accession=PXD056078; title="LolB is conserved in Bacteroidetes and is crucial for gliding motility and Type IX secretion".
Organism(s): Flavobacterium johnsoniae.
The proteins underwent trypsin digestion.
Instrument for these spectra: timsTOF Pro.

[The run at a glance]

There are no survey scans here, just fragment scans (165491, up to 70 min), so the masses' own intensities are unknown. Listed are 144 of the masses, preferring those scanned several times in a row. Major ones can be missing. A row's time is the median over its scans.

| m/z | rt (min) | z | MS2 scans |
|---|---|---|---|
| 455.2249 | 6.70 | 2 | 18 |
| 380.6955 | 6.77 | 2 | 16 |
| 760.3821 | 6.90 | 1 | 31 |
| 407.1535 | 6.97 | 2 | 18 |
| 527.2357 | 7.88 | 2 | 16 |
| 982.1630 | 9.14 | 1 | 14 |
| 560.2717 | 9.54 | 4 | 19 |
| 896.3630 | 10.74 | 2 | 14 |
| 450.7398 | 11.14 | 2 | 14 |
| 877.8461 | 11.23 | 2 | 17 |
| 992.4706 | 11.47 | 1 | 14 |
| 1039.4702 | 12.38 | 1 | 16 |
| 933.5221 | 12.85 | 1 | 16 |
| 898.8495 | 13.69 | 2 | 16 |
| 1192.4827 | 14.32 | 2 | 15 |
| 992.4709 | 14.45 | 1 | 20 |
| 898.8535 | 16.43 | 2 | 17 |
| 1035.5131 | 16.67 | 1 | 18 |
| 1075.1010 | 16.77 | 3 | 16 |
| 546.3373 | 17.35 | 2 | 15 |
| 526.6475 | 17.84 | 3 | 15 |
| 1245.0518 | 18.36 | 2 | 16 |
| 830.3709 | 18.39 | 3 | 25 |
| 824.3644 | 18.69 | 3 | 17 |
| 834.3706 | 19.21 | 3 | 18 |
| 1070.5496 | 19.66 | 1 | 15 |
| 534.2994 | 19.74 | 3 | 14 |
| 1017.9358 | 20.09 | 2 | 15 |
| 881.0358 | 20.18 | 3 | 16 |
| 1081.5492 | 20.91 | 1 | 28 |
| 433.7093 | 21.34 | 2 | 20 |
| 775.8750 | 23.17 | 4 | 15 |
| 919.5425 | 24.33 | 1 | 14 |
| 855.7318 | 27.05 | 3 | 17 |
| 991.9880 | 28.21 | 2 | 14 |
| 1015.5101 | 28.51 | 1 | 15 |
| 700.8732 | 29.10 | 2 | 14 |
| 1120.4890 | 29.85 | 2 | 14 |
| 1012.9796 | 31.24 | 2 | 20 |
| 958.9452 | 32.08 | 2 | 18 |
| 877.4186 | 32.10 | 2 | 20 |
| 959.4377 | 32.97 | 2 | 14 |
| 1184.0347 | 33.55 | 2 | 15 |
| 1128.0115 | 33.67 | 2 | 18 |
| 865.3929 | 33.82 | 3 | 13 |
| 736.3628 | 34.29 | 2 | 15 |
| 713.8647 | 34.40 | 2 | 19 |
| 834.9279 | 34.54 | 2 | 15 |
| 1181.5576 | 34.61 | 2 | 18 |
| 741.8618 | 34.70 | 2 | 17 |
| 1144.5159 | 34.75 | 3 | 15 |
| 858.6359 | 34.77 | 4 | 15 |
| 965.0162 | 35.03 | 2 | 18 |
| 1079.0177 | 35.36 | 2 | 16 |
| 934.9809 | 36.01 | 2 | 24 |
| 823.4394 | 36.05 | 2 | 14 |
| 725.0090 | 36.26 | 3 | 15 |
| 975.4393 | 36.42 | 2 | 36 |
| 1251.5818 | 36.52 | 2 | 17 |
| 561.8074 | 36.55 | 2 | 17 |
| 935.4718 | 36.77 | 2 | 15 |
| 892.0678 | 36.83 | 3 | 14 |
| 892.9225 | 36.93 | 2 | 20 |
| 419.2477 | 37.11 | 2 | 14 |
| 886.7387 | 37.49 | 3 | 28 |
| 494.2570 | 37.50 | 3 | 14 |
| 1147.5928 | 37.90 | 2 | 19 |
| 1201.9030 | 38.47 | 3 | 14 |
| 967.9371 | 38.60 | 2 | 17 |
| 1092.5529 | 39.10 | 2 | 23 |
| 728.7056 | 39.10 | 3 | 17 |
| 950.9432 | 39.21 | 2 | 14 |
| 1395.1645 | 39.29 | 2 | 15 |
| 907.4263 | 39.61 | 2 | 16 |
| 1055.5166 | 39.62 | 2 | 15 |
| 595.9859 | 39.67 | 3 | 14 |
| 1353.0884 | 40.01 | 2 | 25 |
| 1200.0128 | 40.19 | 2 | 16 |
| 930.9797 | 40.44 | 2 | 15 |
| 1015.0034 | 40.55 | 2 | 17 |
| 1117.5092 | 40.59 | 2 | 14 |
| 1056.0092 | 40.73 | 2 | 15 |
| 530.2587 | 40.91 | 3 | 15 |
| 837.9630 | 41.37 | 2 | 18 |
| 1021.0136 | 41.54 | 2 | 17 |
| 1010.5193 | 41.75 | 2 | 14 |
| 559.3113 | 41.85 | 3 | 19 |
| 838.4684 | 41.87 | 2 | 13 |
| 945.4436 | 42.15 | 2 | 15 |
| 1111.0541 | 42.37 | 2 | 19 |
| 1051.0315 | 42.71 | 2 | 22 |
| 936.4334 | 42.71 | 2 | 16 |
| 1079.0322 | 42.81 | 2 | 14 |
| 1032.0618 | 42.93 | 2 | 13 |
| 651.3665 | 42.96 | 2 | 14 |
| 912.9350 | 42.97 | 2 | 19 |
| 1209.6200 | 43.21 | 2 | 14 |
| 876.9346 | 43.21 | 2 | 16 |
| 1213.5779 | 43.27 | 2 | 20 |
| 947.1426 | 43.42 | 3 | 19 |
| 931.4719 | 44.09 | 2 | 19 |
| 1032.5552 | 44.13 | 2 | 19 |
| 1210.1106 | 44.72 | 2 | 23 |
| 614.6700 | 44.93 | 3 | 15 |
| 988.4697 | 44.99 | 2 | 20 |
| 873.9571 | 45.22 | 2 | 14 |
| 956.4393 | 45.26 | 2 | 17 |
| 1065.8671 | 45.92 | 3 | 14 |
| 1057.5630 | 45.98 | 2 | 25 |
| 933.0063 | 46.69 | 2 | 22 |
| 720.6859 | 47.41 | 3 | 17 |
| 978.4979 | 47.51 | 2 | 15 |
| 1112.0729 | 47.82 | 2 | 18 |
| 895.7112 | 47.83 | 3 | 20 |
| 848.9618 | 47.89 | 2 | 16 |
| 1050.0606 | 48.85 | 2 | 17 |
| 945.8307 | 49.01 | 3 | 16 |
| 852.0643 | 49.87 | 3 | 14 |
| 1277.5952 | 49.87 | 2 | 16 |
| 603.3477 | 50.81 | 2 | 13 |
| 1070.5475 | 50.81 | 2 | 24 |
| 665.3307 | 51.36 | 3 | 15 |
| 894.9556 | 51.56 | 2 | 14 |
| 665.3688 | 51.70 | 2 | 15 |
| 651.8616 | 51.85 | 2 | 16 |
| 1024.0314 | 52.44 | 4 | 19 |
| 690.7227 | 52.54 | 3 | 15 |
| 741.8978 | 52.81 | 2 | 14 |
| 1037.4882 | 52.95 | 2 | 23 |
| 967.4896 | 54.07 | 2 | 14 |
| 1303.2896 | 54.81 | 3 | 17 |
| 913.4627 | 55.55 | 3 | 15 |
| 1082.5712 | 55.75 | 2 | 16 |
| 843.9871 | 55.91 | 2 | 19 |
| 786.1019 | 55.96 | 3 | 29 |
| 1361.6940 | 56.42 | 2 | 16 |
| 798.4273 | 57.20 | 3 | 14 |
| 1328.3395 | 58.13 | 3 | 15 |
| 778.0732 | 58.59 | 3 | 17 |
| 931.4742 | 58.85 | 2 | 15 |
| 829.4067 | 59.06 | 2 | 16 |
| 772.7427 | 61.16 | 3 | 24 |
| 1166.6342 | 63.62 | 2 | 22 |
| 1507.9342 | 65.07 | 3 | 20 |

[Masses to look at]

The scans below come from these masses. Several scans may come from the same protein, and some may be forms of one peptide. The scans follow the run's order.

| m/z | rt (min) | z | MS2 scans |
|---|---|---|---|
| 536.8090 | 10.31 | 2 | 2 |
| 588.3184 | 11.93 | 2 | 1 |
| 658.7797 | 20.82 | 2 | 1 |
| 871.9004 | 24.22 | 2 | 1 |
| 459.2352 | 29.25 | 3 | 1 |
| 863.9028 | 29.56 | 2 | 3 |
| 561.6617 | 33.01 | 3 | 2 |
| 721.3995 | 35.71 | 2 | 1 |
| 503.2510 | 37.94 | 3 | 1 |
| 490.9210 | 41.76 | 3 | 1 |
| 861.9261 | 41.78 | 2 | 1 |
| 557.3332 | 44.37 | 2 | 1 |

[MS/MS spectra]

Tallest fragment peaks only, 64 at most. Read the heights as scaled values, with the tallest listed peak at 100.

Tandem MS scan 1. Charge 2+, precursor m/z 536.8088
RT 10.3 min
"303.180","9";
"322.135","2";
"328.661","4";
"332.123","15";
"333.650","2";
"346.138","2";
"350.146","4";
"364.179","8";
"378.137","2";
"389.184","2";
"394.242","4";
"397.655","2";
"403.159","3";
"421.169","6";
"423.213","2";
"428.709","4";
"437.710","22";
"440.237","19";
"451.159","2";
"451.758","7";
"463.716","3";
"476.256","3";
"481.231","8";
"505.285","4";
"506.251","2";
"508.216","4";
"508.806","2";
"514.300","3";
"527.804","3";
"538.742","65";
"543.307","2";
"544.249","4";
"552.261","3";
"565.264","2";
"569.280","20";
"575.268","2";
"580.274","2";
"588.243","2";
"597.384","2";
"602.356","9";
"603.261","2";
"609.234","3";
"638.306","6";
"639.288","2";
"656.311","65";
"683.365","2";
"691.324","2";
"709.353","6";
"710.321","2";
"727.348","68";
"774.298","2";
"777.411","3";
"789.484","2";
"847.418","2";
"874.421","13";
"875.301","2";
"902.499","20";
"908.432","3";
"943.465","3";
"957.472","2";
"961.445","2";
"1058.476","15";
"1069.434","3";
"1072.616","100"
Potential peptides: none found

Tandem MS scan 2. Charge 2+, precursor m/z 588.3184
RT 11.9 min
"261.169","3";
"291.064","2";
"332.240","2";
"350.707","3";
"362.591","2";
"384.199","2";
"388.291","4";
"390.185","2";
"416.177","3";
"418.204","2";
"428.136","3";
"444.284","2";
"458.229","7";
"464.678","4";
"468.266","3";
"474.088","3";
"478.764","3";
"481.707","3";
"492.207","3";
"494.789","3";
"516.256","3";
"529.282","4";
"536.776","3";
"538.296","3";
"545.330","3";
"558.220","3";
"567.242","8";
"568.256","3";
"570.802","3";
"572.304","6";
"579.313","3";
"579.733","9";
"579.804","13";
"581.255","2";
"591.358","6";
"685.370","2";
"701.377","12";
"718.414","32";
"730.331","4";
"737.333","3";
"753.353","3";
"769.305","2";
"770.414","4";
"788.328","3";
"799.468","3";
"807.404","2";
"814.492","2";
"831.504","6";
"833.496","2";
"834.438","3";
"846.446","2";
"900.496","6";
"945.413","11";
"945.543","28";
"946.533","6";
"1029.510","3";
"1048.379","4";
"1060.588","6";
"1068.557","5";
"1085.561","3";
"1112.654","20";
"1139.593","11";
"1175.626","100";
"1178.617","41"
Potential peptides:
- TENIQSDKIK (almost certain, 99%)
From: Peptidoglycan peptidase (Fjoh_3515, A5FE39)
What each peak is: 350.707 -> y6-H2O^2+; 388.291 -> y3; 458.229 -> b4; 529.282 -> y9-NH3^2+; 579.313 -> p-H2O^2+; 579.804 -> p-NH3^2+; 701.377 -> y6-NH3; 718.414 -> y6; 788.328 -> b7; 831.504 -> y7; 945.543 -> y8; 1029.510 -> b9

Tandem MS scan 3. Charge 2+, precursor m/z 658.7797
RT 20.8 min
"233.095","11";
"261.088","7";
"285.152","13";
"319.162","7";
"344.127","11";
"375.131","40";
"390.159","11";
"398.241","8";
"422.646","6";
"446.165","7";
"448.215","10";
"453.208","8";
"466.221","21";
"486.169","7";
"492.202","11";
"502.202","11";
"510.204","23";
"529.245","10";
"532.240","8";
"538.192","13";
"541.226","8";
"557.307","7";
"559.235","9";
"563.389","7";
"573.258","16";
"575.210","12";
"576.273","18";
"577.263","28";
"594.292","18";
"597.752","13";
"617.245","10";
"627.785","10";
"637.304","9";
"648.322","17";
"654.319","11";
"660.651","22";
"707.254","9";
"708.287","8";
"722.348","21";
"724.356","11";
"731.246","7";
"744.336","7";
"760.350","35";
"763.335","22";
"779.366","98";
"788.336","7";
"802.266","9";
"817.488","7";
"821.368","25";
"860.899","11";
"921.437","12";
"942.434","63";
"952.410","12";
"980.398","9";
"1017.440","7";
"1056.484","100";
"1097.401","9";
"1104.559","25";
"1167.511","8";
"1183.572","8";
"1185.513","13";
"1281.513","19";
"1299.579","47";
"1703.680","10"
Potential peptides:
- MENYGQQFDGK (almost certain, 99%)
From: Peptidoglycan peptidase (Fjoh_3515, A5FE39)
What each peak is: 233.095 -> a2; 261.088 -> b2; 319.162 -> y3; 375.131 -> b3; 448.215 -> y4-H2O; 466.221 -> y4; 510.204 -> a4; 538.192 -> b4; 576.273 -> y5-H2O; 577.263 -> y5-NH3; 594.292 -> y5; 722.348 -> y6; 779.366 -> y7; 942.434 -> y8; 980.398 -> b8-H2O; 1056.484 -> y9; 1167.511 -> y10-H2O; 1185.513 -> y10

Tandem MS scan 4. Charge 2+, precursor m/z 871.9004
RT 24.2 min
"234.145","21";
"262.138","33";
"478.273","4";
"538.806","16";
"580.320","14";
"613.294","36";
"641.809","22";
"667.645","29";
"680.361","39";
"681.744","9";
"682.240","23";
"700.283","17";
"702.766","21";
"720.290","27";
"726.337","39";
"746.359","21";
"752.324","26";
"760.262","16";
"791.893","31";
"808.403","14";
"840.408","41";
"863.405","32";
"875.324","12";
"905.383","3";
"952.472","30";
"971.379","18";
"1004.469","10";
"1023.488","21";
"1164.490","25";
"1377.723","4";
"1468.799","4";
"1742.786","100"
Potential peptides:
- LGAEM[Oxidation]SDANTGTTLMSK (almost certain, 99%)
From: Amino acid/peptide transporter (Fjoh_1421, A5FK09)
What each peak is: 234.145 -> y2; 478.273 -> y4; 613.294 -> y12^2+; 680.361 -> y6; 720.290 -> b7; 905.383 -> b9; 952.472 -> y9; 1164.490 -> b12

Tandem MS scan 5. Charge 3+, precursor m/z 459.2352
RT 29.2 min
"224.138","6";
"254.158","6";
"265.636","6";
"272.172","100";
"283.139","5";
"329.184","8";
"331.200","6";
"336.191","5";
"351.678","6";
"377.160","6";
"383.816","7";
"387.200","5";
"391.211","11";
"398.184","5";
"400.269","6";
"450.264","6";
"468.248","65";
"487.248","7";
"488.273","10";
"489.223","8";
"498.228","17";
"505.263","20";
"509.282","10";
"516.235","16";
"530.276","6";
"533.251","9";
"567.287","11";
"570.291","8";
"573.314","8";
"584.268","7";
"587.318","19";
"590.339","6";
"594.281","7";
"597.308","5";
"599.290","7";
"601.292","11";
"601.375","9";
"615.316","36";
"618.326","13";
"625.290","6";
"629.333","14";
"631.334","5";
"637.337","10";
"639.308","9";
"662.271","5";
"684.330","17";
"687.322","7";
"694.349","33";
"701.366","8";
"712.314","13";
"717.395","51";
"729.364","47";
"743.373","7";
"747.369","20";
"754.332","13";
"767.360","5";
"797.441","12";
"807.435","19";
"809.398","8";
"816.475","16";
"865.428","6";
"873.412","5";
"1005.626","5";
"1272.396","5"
Potential peptides:
- ELKDFNLEDPR (almost certain, 99%)
From: Peptidoglycan peptidase (Fjoh_3515, A5FE39)
What each peak is: 272.172 -> y2; 387.200 -> y3; 468.248 -> b4-H2O; 498.228 -> y4-H2O; 516.235 -> y4; 567.287 -> y9^2+; 601.292 -> b10^2+; 615.316 -> b5-H2O; 629.333 -> y5; 729.364 -> b6-H2O; 743.373 -> y6; 747.369 -> b6; 873.412 -> y7-NH3

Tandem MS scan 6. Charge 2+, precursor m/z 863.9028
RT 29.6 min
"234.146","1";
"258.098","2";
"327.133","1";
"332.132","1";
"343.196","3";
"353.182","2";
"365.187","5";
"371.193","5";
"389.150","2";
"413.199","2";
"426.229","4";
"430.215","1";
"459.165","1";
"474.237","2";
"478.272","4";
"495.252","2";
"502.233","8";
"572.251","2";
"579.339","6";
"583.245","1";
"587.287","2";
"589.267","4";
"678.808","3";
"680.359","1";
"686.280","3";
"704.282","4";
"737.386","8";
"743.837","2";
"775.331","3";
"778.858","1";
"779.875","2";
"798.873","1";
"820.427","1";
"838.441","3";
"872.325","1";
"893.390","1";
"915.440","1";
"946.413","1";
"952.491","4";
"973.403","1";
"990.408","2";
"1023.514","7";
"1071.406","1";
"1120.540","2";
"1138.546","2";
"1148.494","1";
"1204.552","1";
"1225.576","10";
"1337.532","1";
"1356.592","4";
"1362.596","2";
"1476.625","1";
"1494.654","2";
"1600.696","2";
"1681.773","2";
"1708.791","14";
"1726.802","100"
Against scan 4, this peptide measures about 16.00 Da lighter. The peaks in common include scan 4's y2, y4, y6 and y9. Moved by the same mass: that scan's b7 to 704.282, b12 to 1148.494.
Potential peptides:
- LGAEMSDANTGTTLMSK (almost certain, 99%)
From: Amino acid/peptide transporter (Fjoh_1421, A5FK09)
What each peak is: 234.146 -> y2; 343.196 -> a4; 353.182 -> b4-H2O; 365.187 -> y3; 371.193 -> b4; 389.150 -> internal-GAEM; 474.237 -> a5; 478.272 -> y4; 502.233 -> b5; 589.267 -> b6; 678.808 -> y13^2+; 680.359 -> y6; 686.280 -> b7-H2O; 704.282 -> b7; 737.386 -> y7; 775.331 -> b8; 778.858 -> y15^2+; 820.427 -> y8-H2O; 838.441 -> y8; 952.491 -> y9; 973.403 -> b10-NH3; 990.408 -> b10; 1023.514 -> y10; 1120.540 -> y11-H2O; 1138.546 -> y11; 1148.494 -> b12; 1225.576 -> y12; 1476.625 -> b15-NH3; 1726.802 -> p

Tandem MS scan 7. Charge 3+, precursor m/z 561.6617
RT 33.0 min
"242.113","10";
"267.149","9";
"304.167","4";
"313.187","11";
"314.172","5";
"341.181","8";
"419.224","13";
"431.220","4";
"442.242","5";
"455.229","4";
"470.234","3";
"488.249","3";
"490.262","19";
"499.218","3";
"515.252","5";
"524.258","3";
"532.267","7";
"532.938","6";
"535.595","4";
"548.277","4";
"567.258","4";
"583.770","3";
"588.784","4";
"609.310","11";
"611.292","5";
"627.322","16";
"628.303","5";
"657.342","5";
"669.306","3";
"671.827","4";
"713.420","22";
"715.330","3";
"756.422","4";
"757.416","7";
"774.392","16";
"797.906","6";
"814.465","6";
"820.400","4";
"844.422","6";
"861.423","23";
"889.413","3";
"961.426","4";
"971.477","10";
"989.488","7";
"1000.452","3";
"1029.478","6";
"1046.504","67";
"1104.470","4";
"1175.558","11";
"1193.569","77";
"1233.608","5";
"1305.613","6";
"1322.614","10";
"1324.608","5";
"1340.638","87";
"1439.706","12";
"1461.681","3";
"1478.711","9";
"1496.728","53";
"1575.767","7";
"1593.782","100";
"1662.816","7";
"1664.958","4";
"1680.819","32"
Potential peptides:
- LKNAETVLTPEVLQK (about even, 60%)
- another sequence or form (about even, 40%)
From: Peptidoglycan peptidase (Fjoh_3515, A5FE39), if the peptide is right
What each peak is: 713.420 -> y6; 756.422 -> b7; 814.465 -> y7
Likely co-fragmented peptide: SPGVFFGQSFHANGTK, 3+, precursor 560.94. Ions: 242.113 -> b3; 341.181 -> b4; 419.224 -> y4; 488.249 -> b5; 490.262 -> y5; 627.322 -> y6; 774.392 -> y7; 820.400 -> b8; 861.423 -> y8; 1046.504 -> y10; 1193.569 -> y11; 1340.638 -> y12; 1439.706 -> y13; 1496.728 -> y14; 1593.782 -> y15

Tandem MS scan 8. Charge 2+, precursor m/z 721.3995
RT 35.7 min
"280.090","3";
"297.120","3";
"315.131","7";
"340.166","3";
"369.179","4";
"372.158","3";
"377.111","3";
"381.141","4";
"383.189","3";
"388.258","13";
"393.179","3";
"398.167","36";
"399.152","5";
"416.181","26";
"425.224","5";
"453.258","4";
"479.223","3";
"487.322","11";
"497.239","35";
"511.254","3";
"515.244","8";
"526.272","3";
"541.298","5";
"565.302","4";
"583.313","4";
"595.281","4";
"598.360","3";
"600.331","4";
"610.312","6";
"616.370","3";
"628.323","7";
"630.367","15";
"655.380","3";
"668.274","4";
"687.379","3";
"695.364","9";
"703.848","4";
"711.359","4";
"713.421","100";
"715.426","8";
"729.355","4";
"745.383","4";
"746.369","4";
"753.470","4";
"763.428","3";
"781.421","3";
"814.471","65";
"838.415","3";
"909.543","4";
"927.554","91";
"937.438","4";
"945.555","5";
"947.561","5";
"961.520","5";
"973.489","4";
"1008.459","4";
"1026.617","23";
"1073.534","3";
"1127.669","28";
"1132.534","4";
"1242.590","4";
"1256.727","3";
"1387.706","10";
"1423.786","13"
Potential peptides:
- NAETVLTPEVLQK (almost certain, 99%)
From: Peptidoglycan peptidase (Fjoh_3515, A5FE39)
What each peak is: 297.120 -> b3-H2O; 315.131 -> b3; 388.258 -> y3; 398.167 -> b4-H2O; 399.152 -> b4-NH3; 416.181 -> b4; 487.322 -> y4; 497.239 -> b5-H2O; 515.244 -> b5; 598.360 -> y5-H2O; 610.312 -> b6-H2O; 616.370 -> y5; 628.323 -> b6; 655.380 -> y12-H2O^2+; 711.359 -> b7-H2O; 713.421 -> y6; 814.471 -> y7; 909.543 -> y8-H2O; 927.554 -> y8; 1026.617 -> y9; 1127.669 -> y10; 1256.727 -> y11

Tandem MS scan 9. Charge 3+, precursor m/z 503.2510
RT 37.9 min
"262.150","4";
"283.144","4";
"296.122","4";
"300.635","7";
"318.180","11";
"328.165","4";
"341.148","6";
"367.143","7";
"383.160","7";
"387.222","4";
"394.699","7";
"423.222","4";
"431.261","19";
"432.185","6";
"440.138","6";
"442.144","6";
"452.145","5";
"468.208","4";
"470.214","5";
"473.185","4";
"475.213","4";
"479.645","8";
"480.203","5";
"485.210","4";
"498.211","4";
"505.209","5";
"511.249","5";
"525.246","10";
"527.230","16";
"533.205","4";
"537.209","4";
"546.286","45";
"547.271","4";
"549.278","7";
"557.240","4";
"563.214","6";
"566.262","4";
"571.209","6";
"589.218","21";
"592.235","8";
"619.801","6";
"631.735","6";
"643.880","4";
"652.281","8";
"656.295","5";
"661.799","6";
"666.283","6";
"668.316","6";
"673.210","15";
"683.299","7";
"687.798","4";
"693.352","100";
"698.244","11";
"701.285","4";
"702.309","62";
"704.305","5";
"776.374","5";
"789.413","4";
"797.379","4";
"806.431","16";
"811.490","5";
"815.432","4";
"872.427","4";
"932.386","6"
Potential peptides:
- FSHC[Carbamidomethyl]GIIFDLNGK (almost certain, 99%)
From: Peptidoglycan peptidase (Fjoh_3515, A5FE39)
What each peak is: 318.180 -> y3; 431.261 -> y4; 546.286 -> y5; 571.209 -> b5-H2O; 589.218 -> b5; 693.352 -> y6; 702.309 -> b6; 789.413 -> y7-NH3; 797.379 -> b7-H2O; 806.431 -> y7

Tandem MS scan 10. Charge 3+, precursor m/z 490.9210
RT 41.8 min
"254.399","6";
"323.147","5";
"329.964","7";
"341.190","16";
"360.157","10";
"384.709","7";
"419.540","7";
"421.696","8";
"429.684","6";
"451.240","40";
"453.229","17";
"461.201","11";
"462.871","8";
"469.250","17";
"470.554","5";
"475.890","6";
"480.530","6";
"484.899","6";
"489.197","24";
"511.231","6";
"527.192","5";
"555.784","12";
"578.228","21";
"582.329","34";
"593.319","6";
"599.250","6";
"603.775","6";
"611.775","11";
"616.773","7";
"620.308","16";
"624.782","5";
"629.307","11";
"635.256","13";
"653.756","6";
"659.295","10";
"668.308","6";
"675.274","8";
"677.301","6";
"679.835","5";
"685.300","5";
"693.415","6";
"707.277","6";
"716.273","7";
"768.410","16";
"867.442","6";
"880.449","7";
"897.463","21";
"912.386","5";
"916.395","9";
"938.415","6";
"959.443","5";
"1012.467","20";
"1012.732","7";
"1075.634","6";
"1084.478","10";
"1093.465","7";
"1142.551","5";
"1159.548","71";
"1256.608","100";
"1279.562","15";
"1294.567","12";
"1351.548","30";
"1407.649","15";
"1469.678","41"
Potential peptides:
- LTPFDEWIQHGK (almost certain, 99%)
From: Peptidoglycan peptidase (Fjoh_3515, A5FE39)
What each peak is: 323.147 -> internal-QHG; 341.190 -> y3; 384.709 -> y6^2+; 419.540 -> y10^3+; 451.240 -> y4-H2O; 461.201 -> internal-TPFD; 469.250 -> y4; 489.197 -> internal-PFDE; 582.329 -> y5; 675.274 -> internal-PFDEW; 768.410 -> y6; 897.463 -> y7; 1012.467 -> y8; 1159.548 -> y9; 1256.608 -> y10

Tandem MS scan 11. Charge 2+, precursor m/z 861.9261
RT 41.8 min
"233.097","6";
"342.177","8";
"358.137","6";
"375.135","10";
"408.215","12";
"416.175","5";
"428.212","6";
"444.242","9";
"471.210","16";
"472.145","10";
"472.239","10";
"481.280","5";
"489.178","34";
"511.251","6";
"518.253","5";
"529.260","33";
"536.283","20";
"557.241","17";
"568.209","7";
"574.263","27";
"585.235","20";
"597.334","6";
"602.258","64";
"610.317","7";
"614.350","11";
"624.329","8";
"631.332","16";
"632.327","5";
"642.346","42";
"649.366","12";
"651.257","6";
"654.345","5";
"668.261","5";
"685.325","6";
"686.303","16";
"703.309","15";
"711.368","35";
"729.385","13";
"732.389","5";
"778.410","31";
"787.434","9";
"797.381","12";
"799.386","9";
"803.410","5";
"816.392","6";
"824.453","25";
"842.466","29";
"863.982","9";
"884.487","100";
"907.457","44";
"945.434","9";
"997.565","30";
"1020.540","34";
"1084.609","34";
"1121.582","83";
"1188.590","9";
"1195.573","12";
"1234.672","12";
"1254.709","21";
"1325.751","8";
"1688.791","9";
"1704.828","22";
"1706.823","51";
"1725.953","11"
Potential peptides:
- MENNITLEEIQNFK (almost certain, 99%)
From: Amino acid/peptide transporter (Fjoh_1421, A5FK09)
What each peak is: 233.097 -> a2; 342.177 -> internal-NNI; 358.137 -> internal-ENN; 375.135 -> b3; 472.145 -> b4-NH3; 489.178 -> b4; 536.283 -> y4; 574.263 -> a5; 585.235 -> b5-NH3; 602.258 -> b5; 649.366 -> y5; 703.309 -> b6; 778.410 -> y6; 816.392 -> b7; 907.457 -> y7; 945.434 -> b8; 1020.540 -> y8; 1121.582 -> y9; 1234.672 -> y10

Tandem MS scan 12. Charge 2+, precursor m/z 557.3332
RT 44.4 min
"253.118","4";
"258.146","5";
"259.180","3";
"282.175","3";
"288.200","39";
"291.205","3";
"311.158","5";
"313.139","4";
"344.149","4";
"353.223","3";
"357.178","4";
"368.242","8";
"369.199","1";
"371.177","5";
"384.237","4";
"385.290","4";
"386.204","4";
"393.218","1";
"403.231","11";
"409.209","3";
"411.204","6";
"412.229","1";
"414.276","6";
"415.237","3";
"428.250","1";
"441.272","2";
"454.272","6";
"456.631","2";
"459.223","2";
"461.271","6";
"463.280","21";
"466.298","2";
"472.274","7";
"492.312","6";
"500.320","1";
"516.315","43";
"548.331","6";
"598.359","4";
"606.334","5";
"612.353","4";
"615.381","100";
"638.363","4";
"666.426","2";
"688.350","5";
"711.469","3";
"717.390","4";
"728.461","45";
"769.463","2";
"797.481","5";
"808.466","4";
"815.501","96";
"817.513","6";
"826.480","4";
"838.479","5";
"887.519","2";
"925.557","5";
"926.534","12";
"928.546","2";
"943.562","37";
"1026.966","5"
Potential peptides:
- GIQSLVIDLR (almost certain, 99%)
From: Carboxyl-terminal processing protease (SAMN05444388_11149, A0A1M5TAR0)
What each peak is: 288.200 -> y2; 386.204 -> b4; 403.231 -> y3; 428.250 -> internal-QSLV; 441.272 -> internal-LVID; 463.280 -> y8-H2O^2+; 472.274 -> y8^2+; 516.315 -> y4; 548.331 -> p-H2O^2+; 598.359 -> b6; 615.381 -> y5; 728.461 -> y6; 797.481 -> y7-H2O; 808.466 -> b8-H2O; 815.501 -> y7; 826.480 -> b8; 925.557 -> y8-H2O; 926.534 -> y8-NH3; 943.562 -> y8

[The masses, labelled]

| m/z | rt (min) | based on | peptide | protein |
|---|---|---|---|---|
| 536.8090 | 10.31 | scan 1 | unknown | - |
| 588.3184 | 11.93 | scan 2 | TENIQSDKIK | Peptidoglycan peptidase (A5FE39) |
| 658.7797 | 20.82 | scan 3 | MENYGQQFDGK | Peptidoglycan peptidase (A5FE39) |
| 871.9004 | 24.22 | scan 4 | LGAEM[Oxidation]SDANTGTTLMSK | Amino acid/peptide transporter (A5FK09) |
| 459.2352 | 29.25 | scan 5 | ELKDFNLEDPR | Peptidoglycan peptidase (A5FE39) |
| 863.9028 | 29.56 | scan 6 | LGAEMSDANTGTTLMSK | Amino acid/peptide transporter (A5FK09) |
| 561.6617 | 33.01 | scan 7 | LKNAETVLTPEVLQK (uncertain) | Peptidoglycan peptidase (A5FE39), if the peptide is right |
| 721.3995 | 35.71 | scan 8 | NAETVLTPEVLQK | Peptidoglycan peptidase (A5FE39) |
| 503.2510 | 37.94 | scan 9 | FSHC[Carbamidomethyl]GIIFDLNGK | Peptidoglycan peptidase (A5FE39) |
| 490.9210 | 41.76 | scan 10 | LTPFDEWIQHGK | Peptidoglycan peptidase (A5FE39) |
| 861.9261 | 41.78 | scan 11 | MENNITLEEIQNFK | Amino acid/peptide transporter (A5FK09) |
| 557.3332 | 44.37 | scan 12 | GIQSLVIDLR | Carboxyl-terminal processing protease (A0A1M5TAR0) |

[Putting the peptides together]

- Scans 2, 3, 5, 8, 9 and 10: 6 peptides of Peptidoglycan peptidase (Fjoh_3515, A5FE39). These scans cover residues 38-47, 72-84, 96-107, 118-141 and 177-187 of its 225 residues. Scan 7 may belong here too.
- Scans 4, 6 and 11: 2 peptides of Amino acid/peptide transporter (Fjoh_1421, A5FK09). These scans cover residues 1-14 and 441-457 of its 494 residues.